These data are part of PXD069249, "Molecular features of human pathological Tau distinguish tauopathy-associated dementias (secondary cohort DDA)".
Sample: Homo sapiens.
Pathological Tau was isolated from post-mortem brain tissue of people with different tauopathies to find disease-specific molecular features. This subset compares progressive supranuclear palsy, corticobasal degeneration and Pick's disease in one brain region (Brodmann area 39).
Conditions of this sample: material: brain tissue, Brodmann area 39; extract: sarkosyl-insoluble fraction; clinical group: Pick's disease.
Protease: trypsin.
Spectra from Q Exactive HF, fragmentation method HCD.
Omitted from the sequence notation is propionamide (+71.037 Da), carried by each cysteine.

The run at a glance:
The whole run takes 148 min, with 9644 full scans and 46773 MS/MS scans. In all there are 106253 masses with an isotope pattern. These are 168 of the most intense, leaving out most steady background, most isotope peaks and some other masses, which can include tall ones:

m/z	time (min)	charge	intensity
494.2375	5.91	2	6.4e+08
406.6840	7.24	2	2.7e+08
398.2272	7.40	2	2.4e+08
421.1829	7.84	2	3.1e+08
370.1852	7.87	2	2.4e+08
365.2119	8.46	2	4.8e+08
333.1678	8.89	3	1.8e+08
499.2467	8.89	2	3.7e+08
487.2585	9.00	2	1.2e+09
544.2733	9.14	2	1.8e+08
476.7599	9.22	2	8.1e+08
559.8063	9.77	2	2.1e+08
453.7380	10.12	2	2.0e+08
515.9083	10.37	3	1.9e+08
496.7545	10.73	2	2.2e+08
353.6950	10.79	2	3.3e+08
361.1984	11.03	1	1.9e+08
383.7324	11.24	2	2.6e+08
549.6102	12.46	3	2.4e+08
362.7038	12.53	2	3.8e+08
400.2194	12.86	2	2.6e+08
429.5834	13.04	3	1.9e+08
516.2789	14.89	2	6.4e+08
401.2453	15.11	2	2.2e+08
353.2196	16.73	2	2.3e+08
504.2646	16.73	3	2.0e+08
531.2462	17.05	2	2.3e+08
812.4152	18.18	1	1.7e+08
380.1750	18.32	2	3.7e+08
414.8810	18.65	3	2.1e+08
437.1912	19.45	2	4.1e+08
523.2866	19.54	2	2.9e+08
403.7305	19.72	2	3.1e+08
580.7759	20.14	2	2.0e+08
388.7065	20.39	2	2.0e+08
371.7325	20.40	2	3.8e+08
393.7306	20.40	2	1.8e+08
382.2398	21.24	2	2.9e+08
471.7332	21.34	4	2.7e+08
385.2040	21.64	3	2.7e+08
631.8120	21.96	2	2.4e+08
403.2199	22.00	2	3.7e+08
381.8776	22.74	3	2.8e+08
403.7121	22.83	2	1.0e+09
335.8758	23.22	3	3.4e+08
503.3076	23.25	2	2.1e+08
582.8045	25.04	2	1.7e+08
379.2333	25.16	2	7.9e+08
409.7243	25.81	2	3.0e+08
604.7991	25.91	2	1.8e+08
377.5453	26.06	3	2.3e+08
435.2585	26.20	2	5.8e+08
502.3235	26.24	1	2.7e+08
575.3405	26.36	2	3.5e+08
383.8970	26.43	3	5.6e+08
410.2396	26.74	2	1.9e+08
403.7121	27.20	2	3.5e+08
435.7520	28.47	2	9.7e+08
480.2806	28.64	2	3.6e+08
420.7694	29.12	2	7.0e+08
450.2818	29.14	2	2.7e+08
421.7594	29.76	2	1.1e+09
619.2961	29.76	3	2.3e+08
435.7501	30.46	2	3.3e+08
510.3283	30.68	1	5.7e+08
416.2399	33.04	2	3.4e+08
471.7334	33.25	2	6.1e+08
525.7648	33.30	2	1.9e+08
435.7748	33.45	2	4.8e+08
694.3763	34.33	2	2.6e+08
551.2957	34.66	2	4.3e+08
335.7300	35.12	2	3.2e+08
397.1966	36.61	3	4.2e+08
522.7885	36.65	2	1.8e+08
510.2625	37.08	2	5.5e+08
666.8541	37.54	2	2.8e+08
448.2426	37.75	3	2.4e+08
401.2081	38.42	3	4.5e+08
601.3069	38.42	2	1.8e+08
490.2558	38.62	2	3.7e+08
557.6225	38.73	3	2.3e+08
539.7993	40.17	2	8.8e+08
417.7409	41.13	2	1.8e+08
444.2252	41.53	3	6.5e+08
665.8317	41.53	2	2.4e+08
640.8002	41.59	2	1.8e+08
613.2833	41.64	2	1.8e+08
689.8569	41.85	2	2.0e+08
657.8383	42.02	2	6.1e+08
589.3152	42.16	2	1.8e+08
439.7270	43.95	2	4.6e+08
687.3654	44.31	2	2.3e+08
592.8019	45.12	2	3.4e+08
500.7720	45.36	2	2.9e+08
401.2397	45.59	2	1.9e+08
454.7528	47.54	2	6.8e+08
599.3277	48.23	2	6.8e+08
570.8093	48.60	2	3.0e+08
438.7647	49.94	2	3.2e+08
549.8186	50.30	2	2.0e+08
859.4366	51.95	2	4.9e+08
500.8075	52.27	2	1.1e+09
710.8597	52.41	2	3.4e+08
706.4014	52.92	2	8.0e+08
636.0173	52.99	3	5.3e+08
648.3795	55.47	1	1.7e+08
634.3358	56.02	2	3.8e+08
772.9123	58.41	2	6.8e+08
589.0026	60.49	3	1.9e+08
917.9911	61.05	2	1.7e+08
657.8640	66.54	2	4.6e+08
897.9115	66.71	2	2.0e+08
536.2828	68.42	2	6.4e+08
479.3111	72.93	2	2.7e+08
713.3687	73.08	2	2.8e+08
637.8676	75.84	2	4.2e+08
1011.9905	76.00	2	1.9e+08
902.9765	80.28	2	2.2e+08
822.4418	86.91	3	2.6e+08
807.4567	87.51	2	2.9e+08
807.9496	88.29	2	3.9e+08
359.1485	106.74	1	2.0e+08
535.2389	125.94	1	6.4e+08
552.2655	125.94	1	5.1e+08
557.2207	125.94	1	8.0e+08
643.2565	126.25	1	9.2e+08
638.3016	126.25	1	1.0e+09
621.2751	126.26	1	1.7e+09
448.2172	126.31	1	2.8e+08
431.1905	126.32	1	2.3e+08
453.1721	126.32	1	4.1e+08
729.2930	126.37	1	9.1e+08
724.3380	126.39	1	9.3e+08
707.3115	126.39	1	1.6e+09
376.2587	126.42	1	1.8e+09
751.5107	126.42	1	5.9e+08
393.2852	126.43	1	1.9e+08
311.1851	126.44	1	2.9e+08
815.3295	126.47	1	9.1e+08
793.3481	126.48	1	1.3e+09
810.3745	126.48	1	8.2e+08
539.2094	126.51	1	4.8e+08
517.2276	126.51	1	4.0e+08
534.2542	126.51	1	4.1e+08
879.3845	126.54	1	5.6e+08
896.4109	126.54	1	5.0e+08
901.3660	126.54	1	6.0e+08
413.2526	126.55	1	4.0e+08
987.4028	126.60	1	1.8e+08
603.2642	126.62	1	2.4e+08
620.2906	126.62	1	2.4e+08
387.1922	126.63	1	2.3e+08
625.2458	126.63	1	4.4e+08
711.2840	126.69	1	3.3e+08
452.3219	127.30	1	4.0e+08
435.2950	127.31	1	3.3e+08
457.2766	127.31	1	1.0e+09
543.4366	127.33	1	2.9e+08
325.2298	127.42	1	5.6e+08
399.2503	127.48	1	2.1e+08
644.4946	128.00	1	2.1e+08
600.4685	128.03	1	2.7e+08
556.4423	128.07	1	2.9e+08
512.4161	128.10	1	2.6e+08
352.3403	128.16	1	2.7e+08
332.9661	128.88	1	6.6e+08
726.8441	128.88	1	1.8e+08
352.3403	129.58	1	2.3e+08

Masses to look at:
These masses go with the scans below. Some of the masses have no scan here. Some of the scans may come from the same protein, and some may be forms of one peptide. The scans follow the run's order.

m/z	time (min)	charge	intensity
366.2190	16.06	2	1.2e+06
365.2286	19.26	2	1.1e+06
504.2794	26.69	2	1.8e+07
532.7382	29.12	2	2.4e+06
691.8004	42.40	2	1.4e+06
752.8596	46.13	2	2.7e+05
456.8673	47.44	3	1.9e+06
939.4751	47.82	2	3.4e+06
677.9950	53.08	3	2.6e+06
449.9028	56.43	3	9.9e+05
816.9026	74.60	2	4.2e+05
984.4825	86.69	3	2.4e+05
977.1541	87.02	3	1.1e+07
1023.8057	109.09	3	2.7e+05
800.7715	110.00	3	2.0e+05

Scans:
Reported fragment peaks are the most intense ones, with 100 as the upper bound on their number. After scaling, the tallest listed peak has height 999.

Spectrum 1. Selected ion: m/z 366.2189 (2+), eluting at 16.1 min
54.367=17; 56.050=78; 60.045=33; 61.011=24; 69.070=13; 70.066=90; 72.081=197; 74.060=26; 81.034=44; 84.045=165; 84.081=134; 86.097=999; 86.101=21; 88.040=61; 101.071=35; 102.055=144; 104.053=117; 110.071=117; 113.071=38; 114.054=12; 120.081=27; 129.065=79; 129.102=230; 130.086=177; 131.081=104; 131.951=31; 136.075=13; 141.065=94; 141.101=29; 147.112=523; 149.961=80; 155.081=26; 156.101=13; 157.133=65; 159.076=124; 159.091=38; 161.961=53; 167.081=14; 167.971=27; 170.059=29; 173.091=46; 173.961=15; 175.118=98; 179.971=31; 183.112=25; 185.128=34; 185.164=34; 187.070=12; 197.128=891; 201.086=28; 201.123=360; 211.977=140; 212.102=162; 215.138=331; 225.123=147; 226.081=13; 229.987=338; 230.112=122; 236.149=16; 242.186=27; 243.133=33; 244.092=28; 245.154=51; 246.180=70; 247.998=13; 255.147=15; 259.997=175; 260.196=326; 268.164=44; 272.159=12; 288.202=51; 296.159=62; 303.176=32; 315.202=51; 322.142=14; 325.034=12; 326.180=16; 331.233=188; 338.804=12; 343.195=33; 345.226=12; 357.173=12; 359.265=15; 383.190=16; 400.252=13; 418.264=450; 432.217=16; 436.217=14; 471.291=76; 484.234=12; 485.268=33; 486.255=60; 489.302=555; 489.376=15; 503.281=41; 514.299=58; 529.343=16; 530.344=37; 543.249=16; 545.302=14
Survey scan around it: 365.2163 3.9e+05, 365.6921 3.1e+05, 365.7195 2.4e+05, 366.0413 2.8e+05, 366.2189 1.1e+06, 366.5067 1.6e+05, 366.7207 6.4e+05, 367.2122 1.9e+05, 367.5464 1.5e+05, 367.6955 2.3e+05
Matches:
1) ELASALK | 0.99
Source protein: Annexin A2 (ANXA2, P07355) (or a close relative)
Labelled peaks: 86.097 imm. L/I; 489.302 y5; 147.112 y1; 418.264 y4; 201.123 y4-NH3^2; 215.138 a2; 260.196 y2; 129.102 y1-H2O; 331.233 y3; 130.086 y1-NH3; 84.045 imm. E-H2O; 212.102 internal-ASA-H2O; 225.123 b2-H2O; 102.055 a1; 84.081 imm. K-NH3; 159.076 internal-AS; 230.112 internal-ASA; 131.081 internal-AS-CO; 141.065 internal-AS-H2O; 471.291 y5-H2O; 157.133 internal-LA-CO; 296.159 b3-H2O; 245.154 y5^2; 185.128 internal-LA; 343.195 internal-LASA; 60.045 imm. S; 243.133 b2; 242.186 y2-H2O; 383.190 b4-H2O; 236.149 y5-H2O^2; 400.252 y4-H2O; 272.159 internal-LAS

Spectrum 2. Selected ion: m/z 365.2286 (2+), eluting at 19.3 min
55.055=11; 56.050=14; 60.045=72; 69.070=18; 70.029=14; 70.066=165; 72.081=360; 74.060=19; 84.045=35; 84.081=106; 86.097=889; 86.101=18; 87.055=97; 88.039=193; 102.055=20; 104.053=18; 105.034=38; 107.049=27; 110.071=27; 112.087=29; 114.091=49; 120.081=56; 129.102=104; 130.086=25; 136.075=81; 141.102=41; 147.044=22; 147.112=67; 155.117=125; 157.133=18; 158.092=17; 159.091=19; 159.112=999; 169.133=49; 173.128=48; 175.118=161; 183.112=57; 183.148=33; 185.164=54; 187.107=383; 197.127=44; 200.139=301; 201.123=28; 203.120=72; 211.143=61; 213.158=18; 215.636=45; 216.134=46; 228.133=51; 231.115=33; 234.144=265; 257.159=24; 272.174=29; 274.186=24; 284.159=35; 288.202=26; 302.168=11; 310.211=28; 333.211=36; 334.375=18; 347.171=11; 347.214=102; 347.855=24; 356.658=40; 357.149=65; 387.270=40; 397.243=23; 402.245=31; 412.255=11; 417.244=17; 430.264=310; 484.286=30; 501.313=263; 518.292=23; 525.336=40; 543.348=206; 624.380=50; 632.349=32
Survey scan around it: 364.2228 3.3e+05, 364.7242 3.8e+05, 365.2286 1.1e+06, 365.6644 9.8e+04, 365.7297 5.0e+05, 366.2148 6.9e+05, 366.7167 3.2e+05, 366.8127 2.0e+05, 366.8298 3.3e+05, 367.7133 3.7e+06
Matches:
1) SVLPVSK | 0.99
Source protein: Glucose 1,6-bisphosphate synthase (PGM2L1, Q6PCE3)
Labelled peaks: 159.112 a2; 86.097 imm. L/I; 187.107 b2; 72.081 imm. V; 430.264 y4; 234.144 y2; 543.348 y5; 70.066 imm. P; 84.081 imm. K-NH3; 129.102 y1-H2O; 60.045 a1; 147.112 y1; 211.143 internal-LP; 185.164 internal-VL-CO; 169.133 internal-PV-CO; 216.134 y2-H2O; 215.636 y4^2; 197.127 internal-PV; 525.336 y5-H2O; 333.211 y3; 284.159 internal-PVS; 183.148 internal-LP-CO; 272.174 y5^2; 310.211 internal-VLP; 130.086 y1-NH3; 397.243 b4; 213.158 internal-VL; 412.255 y4-H2O

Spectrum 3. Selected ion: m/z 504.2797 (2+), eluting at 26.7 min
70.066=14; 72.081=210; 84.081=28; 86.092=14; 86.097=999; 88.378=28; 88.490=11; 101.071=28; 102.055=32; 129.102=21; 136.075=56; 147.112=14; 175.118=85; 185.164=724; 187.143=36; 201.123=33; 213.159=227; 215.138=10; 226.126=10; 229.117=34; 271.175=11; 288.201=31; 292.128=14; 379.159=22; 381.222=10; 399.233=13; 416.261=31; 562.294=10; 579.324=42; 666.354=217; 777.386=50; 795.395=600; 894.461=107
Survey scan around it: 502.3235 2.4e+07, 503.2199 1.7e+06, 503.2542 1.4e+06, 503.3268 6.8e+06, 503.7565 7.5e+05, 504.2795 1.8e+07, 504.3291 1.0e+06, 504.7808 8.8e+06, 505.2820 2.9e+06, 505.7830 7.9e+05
Matches:
1) IVESYQIR | 0.99
Source protein: Contactin-1 (CNTN1, Q12860)
Labelled peaks: 86.097 imm. L/I; 185.164 a2; 795.395 y6; 213.159 b2; 666.354 y5; 72.081 imm. V; 894.461 y7; 175.118 y1; 136.075 imm. Y; 777.386 y6-H2O; 579.324 y4; 229.117 internal-VE; 201.123 internal-VE-CO; 102.055 imm. E; 416.261 y3; 288.201 y2; 101.071 imm. Q; 379.159 internal-SYQ; 292.128 internal-YQ; 399.233 y3-NH3; 271.175 y2-NH3; 562.294 y4-NH3

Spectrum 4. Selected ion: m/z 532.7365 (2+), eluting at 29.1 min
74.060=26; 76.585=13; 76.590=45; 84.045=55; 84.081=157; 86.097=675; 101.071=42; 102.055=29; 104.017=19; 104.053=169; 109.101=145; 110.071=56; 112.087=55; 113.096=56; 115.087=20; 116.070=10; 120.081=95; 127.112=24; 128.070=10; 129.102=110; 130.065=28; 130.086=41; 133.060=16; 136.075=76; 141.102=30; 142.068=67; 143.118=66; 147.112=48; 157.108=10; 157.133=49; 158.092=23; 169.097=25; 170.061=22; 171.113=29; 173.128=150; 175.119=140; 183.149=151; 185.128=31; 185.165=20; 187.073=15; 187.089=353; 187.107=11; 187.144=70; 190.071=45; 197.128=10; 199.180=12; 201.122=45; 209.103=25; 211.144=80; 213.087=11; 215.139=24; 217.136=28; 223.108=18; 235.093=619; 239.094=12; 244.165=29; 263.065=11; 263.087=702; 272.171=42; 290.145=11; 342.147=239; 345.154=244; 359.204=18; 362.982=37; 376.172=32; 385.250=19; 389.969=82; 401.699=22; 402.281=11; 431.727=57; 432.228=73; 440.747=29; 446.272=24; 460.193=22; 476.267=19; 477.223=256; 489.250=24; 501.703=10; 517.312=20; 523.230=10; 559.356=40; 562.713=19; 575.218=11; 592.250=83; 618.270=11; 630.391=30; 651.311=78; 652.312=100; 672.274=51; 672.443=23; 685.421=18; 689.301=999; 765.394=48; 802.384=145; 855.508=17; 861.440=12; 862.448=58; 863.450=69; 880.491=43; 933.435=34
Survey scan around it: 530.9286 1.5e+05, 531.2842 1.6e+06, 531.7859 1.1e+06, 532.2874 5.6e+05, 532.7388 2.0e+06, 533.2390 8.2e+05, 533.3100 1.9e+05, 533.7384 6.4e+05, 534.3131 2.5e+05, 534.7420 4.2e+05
Matches:
1) MMIPDCQR | 0.99
Source protein: Tubulin-specific chaperone A (TBCA, O75347)
Labelled peaks: 689.301 y5; 263.087 b2; 86.097 imm. L/I; 235.093 a2; 477.223 y3; 345.154 y5^2; 104.053 imm. M; 183.149 internal-IP-CO; 802.384 y6; 175.119 y1; 592.250 y4; 211.144 internal-IP; 112.087 imm. R-NH3; 84.045 imm. Q-NH3; 672.274 y5-NH3; 101.071 imm. Q; 933.435 y7; 376.172 b3; 158.092 y1-NH3; 460.193 y3-NH3; 401.699 y6^2; 575.218 y4-NH3; 213.087 internal-PD; 157.108 y1-H2O

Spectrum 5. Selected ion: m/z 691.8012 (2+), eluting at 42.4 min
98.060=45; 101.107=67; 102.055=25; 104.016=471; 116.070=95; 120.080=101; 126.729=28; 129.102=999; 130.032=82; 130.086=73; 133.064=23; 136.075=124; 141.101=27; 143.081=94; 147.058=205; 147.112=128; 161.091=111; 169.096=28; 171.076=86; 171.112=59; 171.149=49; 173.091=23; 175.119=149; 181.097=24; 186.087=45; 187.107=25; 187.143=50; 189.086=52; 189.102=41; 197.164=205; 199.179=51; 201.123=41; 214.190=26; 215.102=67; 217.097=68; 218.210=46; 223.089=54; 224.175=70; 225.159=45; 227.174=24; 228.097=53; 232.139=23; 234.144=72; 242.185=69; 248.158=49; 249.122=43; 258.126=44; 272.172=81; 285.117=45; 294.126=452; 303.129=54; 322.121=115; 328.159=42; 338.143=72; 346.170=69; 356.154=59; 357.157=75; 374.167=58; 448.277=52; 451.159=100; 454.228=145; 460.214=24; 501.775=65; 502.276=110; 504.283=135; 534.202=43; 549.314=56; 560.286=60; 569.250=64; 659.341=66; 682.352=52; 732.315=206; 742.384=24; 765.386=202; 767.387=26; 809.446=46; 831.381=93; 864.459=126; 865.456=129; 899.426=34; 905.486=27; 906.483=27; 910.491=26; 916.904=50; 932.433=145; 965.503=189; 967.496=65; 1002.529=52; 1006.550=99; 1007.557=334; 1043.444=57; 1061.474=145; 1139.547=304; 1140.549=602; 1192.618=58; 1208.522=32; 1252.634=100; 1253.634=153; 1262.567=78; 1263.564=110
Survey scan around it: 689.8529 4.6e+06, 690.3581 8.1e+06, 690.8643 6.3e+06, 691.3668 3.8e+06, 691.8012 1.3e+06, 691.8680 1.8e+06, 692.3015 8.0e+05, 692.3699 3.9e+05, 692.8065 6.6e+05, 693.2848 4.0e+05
Matches:
1) CFETVYDGYSK | 0.99
Source protein: Ly-6/neurotoxin-like protein 1 (LYNX1, P0DP58)
Labelled peaks: 129.102 y1-H2O; 294.126 a2; 732.315 y6; 147.058 a1; 454.228 y4; 932.433 y8; 1061.474 y9; 147.112 y1; 136.075 imm. Y; 322.121 b2; 120.080 imm. F; 451.159 b3; 831.381 y7; 130.086 y1-NH3; 234.144 y2; 101.107 imm. K; 569.250 y5; 534.202 b4-H2O; 102.055 imm. E
Likely also present: STGGAPTFNVTVTK [z=2] - 189.086 b2; 248.158 y2; 303.129 b4; 374.167 b5; 448.277 y4; 1006.550 y9

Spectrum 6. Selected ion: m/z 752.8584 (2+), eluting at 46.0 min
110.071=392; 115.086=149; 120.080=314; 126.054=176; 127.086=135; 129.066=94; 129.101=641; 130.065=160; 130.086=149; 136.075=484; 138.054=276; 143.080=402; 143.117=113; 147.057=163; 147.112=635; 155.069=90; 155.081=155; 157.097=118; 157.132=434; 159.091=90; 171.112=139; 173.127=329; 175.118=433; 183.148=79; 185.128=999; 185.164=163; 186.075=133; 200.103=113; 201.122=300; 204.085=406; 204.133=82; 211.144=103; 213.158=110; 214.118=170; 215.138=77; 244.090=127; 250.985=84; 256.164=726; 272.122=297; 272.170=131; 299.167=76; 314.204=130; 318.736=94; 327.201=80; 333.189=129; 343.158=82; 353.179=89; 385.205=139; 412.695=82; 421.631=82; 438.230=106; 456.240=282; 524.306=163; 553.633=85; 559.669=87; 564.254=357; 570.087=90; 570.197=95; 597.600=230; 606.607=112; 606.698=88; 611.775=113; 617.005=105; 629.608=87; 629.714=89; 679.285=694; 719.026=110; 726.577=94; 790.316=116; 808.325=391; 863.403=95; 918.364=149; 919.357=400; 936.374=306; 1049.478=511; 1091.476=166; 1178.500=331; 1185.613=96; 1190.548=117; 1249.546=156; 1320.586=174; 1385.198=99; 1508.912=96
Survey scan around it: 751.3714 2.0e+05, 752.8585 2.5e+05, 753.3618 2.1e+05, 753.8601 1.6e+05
Matches:
1) LAAAELQEN(+0.98)GCWK | 0.99
Source protein: Glucose 1,6-bisphosphate synthase (PGM2L1, Q6PCE3)
Labelled peaks: 185.128 b2; 256.164 b3; 679.285 y5; 129.101 y1-H2O; 147.112 y1; 1049.478 y8; 157.132 a2; 143.080 internal-AA; 919.357 y7-NH3; 808.325 y6; 564.254 y4; 1178.500 y9; 936.374 y7; 272.122 internal-AAE; 456.240 b5; 1320.586 y11; 214.118 internal-AAA; 1249.546 y10; 115.086 internal-AA-CO; 918.364 y7-H2O; 130.086 y1-NH3; 385.205 internal-AAEL; 333.189 y2; 790.316 y6-H2O; 438.230 b5-H2O; 159.091 imm. W; 343.158 internal-AAAE; 327.201 b4

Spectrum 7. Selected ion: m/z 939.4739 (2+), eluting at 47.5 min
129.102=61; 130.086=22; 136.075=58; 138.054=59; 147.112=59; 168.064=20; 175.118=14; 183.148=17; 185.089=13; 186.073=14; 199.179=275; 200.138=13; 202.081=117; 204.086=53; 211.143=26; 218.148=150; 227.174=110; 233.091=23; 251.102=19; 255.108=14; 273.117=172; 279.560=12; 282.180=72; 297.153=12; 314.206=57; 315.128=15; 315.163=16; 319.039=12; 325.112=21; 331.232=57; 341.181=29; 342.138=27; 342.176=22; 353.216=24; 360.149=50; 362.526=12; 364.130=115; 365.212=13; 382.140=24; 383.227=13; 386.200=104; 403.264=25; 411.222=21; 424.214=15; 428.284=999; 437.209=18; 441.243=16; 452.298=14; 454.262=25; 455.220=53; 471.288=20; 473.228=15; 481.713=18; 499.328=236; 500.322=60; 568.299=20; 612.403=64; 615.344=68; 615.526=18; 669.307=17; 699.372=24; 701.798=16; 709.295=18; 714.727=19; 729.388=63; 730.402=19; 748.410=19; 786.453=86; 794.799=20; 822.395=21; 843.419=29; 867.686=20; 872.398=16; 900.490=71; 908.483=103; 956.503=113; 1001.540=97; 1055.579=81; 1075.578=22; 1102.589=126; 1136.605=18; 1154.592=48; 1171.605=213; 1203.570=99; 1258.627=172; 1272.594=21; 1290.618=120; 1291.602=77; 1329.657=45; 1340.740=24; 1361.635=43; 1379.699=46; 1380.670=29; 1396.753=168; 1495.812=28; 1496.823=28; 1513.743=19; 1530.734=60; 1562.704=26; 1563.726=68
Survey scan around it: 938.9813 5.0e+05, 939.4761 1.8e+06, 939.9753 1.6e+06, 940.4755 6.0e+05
Matches:
1) YSMVGGNLVINNPDKQK as its M+1 isotope | 0.90
Source protein: Contactin-1 (CNTN1, Q12860)
Labelled peaks: 1396.753 y13; 364.130 b3-H2O; 956.503 y8; 1055.579 y9; 615.344 y5; 729.388 y6; 129.102 y1-H2O; 147.112 y1; 136.075 imm. Y; 843.419 y7; 1496.823 y14 M+1; 1495.812 y14; 403.264 y3; 382.140 b3; 233.091 b2-H2O; 130.086 y1-NH3; 748.410 y14^2; 251.102 b2; 709.295 b7

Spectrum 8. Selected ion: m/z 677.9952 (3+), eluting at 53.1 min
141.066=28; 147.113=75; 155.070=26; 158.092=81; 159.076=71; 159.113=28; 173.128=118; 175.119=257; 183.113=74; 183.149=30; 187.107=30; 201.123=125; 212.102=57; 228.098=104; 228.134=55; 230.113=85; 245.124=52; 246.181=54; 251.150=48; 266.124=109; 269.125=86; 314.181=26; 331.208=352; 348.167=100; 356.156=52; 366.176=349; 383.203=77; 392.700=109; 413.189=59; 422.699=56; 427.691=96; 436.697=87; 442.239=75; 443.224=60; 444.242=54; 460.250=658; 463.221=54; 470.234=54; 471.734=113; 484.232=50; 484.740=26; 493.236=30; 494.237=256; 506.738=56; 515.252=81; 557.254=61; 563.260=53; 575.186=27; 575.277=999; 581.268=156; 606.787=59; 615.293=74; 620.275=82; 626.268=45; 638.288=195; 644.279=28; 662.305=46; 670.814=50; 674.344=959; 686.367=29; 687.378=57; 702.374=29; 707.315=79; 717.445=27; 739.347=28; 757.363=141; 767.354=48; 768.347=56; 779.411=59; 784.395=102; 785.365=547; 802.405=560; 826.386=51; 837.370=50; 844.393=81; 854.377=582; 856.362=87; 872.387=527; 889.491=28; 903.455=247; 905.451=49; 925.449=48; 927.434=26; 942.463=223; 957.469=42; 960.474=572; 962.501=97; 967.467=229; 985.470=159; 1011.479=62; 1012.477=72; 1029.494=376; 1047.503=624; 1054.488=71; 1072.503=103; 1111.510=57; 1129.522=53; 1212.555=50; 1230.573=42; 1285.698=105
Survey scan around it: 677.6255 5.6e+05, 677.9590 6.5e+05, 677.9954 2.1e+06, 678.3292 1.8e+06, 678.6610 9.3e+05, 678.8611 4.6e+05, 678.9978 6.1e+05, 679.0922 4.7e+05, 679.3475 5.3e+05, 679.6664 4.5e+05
Matches:
1) N(+0.98)LHQSGFSLSGTQVDEGVR | 0.98
Source protein: Dihydropyrimidinase-related protein 3 (DPYSL3, Q14195)
Labelled peaks: 575.277 y5; 674.344 y6; 460.250 y4; 1047.503 y10; 854.377 b8-H2O; 960.474 y9; 802.405 y7; 872.387 b8; 1029.494 y10-H2O; 331.208 y3; 366.176 b3; 175.119 y1; 494.237 b4; 903.455 y8; 967.467 b9-H2O; 942.463 y9-H2O; 638.288 b6; 985.470 b9; 581.268 b5; 201.123 a2; 471.734 y9-H2O^2; 392.700 y7-H2O^2; 266.124 internal-HQ; 1072.503 b10; 784.395 y7-H2O; 348.167 b3-H2O; 427.691 b8-H2O^2; 436.697 b8^2; 230.113 internal-TQ; 620.275 b6-H2O; 515.252 y10-H2O^2; 158.092 y1-NH3; 844.393 a8; 442.239 y4-H2O; 1054.488 b10-H2O; 159.076 internal-GT; 443.224 y4-NH3; 606.787 b12-H2O^2; 212.102 internal-TQ-H2O; 1111.510 b11-H2O; 228.134 internal-QV; 1129.522 b11; 563.260 b5-H2O; 1212.555 b12-H2O; 670.814 b13-H2O^2; 484.232 b9-H2O^2; 251.150 internal-LH; 1230.573 b12; 493.236 b9^2; 141.066 internal-GT-H2O; 314.181 y3-NH3

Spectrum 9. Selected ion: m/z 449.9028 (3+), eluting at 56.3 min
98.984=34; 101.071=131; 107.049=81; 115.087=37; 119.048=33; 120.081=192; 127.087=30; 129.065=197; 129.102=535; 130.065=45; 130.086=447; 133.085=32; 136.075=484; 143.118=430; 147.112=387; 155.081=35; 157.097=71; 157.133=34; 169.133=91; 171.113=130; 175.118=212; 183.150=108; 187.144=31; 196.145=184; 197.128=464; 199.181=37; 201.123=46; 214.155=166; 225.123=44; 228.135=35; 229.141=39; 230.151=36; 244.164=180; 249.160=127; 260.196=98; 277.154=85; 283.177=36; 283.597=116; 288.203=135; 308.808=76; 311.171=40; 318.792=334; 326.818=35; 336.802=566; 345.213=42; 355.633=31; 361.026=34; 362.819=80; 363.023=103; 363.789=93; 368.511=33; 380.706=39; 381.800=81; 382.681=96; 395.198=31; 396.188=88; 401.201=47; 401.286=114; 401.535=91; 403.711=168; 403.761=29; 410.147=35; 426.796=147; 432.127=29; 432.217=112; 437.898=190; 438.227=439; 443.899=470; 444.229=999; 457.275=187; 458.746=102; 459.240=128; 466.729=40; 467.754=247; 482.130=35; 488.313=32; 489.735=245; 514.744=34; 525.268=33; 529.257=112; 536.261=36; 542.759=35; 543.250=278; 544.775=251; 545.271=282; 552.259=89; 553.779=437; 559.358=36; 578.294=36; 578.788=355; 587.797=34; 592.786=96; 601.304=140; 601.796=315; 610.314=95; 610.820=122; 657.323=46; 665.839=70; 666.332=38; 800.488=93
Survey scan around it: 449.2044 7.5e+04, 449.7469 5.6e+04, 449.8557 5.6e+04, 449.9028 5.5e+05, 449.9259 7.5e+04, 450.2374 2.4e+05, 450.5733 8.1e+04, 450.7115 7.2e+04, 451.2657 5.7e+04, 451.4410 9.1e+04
Matches: unassigned

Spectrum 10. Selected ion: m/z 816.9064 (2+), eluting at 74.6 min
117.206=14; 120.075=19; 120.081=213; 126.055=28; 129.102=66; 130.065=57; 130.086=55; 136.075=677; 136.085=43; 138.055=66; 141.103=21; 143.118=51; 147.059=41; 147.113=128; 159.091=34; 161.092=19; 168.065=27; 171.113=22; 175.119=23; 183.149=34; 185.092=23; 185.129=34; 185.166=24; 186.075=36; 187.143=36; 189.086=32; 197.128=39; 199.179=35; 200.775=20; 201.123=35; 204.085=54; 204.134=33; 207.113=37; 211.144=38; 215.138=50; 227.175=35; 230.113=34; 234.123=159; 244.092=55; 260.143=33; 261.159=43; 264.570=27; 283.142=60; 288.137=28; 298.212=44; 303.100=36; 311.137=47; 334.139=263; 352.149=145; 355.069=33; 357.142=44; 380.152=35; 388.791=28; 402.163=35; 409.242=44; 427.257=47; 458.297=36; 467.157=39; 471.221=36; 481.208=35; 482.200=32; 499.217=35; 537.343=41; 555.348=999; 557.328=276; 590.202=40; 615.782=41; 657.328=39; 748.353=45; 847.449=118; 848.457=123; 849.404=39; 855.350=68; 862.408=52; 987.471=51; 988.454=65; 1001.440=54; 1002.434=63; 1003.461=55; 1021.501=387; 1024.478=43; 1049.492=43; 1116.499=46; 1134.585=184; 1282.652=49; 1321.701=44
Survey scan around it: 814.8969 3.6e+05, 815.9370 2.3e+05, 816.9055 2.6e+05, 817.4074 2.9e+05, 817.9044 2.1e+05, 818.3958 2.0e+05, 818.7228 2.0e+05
Matches:
1) TSYFLCYEPPTIK | 0.99
Source protein: Glucose 1,6-bisphosphate synthase (PGM2L1, Q6PCE3)
Labelled peaks: 555.348 y5; 136.075 imm. Y; 1021.501 y8; 334.139 b3-H2O; 120.081 imm. F; 1134.585 y9; 352.149 b3; 147.113 y1; 848.457 y7 M+1; 847.449 y7; 129.102 y1-H2O; 283.142 internal-YF-CO; 130.086 y1-NH3; 215.138 internal-TI; 311.137 internal-YF; 409.242 internal-PPTI; 261.159 internal-FL; 537.343 y5-H2O; 467.157 internal-CYE; 197.128 internal-TI-H2O; 187.143 internal-TI-CO; 471.221 a4; 458.297 y4; 499.217 b4; 481.208 b4-H2O; 260.143 internal-LC-CO; 189.086 b2; 288.137 internal-LC; 161.092 a2

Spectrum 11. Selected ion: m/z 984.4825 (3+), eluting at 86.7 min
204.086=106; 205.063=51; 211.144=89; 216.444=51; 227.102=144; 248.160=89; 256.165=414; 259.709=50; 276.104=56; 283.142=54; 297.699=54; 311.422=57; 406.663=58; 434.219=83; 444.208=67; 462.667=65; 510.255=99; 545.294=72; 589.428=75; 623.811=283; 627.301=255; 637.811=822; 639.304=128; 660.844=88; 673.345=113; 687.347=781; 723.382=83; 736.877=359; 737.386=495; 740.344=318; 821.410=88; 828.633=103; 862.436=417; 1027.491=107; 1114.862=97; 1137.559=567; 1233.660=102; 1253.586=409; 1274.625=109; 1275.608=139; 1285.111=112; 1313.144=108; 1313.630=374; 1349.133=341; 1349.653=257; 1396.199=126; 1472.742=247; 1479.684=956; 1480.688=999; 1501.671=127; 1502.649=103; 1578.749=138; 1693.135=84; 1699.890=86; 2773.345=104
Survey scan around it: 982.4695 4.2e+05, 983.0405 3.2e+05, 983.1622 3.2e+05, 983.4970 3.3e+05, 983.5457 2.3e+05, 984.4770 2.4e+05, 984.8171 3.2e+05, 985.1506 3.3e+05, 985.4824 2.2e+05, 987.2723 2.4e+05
Matches:
1) AALAGGTTMIIDHVVPEPESSLTEAYEK with a sodium ion in place of a proton (+21.982 Da) (unlocalised) | 0.40
Source protein: Dihydropyrimidinase-related protein 3 (DPYSL3, Q14195), if the peptide is right
Labelled peaks: 1480.688 y13 M+1; 1479.684 y13; 637.811 b13^2; 687.347 b14^2; 1137.559 b12; 256.165 b3; 1253.586 y11; 736.877 b15^2; 740.344 y6; 627.301 y11^2; 1472.742 b15; 227.102 internal-PE; 1275.608 y23-H2O^2; 1578.749 y14; 639.304 y5; 1274.625 b13; 1027.491 y9; 510.255 y4

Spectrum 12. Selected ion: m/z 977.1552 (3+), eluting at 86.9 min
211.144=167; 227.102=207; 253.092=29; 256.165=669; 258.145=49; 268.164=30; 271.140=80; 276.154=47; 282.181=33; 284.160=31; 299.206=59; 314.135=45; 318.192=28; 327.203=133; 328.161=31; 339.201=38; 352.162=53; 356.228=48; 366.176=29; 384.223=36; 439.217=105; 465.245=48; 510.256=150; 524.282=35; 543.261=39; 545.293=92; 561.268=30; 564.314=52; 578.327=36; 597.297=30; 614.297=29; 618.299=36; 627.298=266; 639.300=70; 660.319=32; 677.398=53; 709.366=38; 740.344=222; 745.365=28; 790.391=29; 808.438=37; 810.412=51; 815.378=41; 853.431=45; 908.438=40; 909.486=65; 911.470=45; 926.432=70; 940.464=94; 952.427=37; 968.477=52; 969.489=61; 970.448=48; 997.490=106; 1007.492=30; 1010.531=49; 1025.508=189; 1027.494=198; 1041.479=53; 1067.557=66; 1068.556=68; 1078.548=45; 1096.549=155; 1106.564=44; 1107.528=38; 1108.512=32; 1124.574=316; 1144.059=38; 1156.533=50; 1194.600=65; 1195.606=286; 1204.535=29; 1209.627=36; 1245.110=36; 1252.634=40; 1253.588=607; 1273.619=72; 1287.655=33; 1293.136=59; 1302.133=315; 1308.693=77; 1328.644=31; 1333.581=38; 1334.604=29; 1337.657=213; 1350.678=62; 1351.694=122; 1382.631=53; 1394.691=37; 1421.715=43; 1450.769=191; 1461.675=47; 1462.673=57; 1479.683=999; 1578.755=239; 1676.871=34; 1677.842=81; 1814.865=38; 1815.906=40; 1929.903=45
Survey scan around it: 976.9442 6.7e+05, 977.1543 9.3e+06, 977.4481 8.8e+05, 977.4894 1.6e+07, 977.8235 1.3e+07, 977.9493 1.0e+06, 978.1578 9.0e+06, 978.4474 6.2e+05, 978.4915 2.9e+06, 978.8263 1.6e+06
Matches:
1) AALAGGTTMIIDHVVPEPESSLTEAYEK | 0.99
Source protein: Dihydropyrimidinase-related protein 3 (DPYSL3, Q14195)
Labelled peaks: 1479.683 y13; 256.165 b3; 1253.588 y11; 1302.133 y24^2; 627.298 y11^2; 1578.755 y14; 740.344 y6; 1337.657 y25^2; 227.102 internal-PE; 1027.494 y9; 1450.769 b15; 510.256 y4; 327.203 b4; 1351.694 b14; 439.217 y3; 940.464 y8; 1273.619 y23^2; 639.300 y5; 299.206 a4; 1293.136 y24-H2O^2; 1462.673 y13-NH3; 1382.631 y12; 352.162 internal-DHV; 1156.533 y10; 258.145 y2-H2O; 356.228 a5; 465.245 internal-IDHV; 1461.675 y13-H2O; 276.154 y2; 1929.903 y17; 853.431 y7; 1078.548 y19^2; 314.135 internal-PES; 1252.634 b13; 1814.865 y16; 1144.059 y20^2; 618.299 y11-H2O^2; 384.223 b5; 1245.110 y22^2; 524.282 b7-H2O; 1676.871 b17; 1328.644 y25-H2O^2; 366.176 internal-IDH; 253.092 internal-DH

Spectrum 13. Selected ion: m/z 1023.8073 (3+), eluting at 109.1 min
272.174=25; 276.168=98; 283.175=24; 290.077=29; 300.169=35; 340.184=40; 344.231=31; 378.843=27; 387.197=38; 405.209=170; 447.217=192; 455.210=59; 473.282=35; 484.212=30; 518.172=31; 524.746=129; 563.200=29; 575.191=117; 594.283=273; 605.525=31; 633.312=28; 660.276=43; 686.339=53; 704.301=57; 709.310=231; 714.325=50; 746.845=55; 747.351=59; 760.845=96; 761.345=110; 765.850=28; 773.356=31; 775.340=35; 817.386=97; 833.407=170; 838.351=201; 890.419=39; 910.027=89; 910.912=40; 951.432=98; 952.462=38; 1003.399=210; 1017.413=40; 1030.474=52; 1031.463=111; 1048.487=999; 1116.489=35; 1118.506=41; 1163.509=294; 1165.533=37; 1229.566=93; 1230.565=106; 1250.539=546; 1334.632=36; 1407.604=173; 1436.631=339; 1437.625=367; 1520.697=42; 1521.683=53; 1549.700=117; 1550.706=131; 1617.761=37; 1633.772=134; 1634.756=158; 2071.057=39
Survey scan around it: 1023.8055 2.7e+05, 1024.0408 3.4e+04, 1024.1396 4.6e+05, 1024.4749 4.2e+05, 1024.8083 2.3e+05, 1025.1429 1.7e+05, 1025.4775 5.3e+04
Matches:
1) FKEPPAYGPMCDILWSDPLEDFGNEK | 0.99
Source protein: Protein phosphatase 3 catalytic subunit alpha (PPP3CA, Q08209)
Labelled peaks: 1048.487 y9; 1250.539 y11; 1437.625 y12 M+1; 1436.631 y12; 1163.509 y10; 594.283 y5; 709.310 y6; 838.351 y7; 447.217 y4; 1407.604 b12; 405.209 b3; 833.407 b7; 1633.772 b14; 1550.706 y13 M+1; 524.746 y9^2; 1549.700 y13; 1031.463 y9-NH3; 761.345 b13^2 M+1; 276.168 b2; 951.432 y8; 817.386 b14^2; 760.845 b13^2; 1229.566 b21-H2O^2; 455.210 internal-DPLE; 704.301 b12^2; 1030.474 y9-H2O; 1520.697 b13; 340.184 internal-PLE; 890.419 b8; 387.197 b3-H2O; 300.169 internal-LW; 518.172 internal-PMCD; 290.077 internal-CD; 272.174 internal-LW-CO

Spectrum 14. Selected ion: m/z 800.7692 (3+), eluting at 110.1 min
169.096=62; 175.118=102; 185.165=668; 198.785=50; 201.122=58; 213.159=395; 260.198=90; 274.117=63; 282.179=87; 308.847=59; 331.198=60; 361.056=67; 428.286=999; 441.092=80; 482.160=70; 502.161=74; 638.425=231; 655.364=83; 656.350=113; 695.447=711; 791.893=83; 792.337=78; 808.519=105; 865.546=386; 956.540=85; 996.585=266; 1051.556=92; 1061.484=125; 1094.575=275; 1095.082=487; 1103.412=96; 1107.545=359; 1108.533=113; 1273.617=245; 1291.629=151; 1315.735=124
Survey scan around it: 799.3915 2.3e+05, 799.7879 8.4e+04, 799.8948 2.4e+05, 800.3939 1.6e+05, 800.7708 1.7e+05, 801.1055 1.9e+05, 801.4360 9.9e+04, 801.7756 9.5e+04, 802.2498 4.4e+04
Matches:
1) IVSWSQVGVEPSIMGIGPIPAIK, carrying a sodium ion in place of a proton (+21.982 Da) at an undetermined site | 0.40
Source protein: Acetyl-CoA acetyltransferase, cytosolic (ACAT2, Q9BWD1), if the peptide is right
Labelled peaks: 428.286 y4; 695.447 y7; 185.165 a2; 1095.082 y21^2 M+1; 213.159 b2; 865.546 y9; 1107.545 b10; 1094.575 y21^2; 996.585 y10; 1273.617 b12-H2O; 638.425 y6; 1291.629 b12; 808.519 y8; 260.198 y2; 282.179 b3-H2O; 274.117 internal-SW; 169.096 internal-PA; 201.122 internal-SI

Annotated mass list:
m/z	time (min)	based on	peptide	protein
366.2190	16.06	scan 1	ELASALK	ANXA2 (or a close relative)
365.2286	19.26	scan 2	SVLPVSK	PGM2L1
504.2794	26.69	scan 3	IVESYQIR	CNTN1
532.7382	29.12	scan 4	MMIPDCQR	TBCA
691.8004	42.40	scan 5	CFETVYDGYSK	LYNX1
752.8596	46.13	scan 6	LAAAELQEN(+0.98)GCWK	PGM2L1
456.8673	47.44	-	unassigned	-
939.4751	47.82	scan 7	YSMVGGNLVINNPDKQK as its M+1 isotope	CNTN1
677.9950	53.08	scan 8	N(+0.98)LHQSGFSLSGTQVDEGVR	DPYSL3
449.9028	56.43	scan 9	unassigned	-
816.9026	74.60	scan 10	TSYFLCYEPPTIK	PGM2L1
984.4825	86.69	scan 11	AALAGGTTMIIDHVVPEPESSLTEAYEK with a sodium ion in place of a proton (+21.982 Da) (unlocalised) (only a guess)	DPYSL3, if the peptide is right
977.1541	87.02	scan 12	AALAGGTTMIIDHVVPEPESSLTEAYEK	DPYSL3
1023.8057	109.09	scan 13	FKEPPAYGPMCDILWSDPLEDFGNEK	PPP3CA
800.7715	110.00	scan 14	IVSWSQVGVEPSIMGIGPIPAIK, carrying a sodium ion in place of a proton (+21.982 Da) at an undetermined site (only a guess)	ACAT2, if the peptide is right

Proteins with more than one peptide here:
- Scans 2, 6 and 10: 3 peptides of Glucose 1,6-bisphosphate synthase (PGM2L1, Q6PCE3). These scans cover residues 338-350, 489-501 and 544-550 of its 622 residues.
- Scans 3 and 7: 2 peptides of Contactin-1 (CNTN1, Q12860). These scans cover residues 91-107 and 836-843 of its 1018 residues.
- Scans 8 and 12: 2 peptides of Dihydropyrimidinase-related protein 3 (DPYSL3, Q14195). These scans cover residues 95-122 and 532-550 of its 570 residues. Scan 11 may belong here too.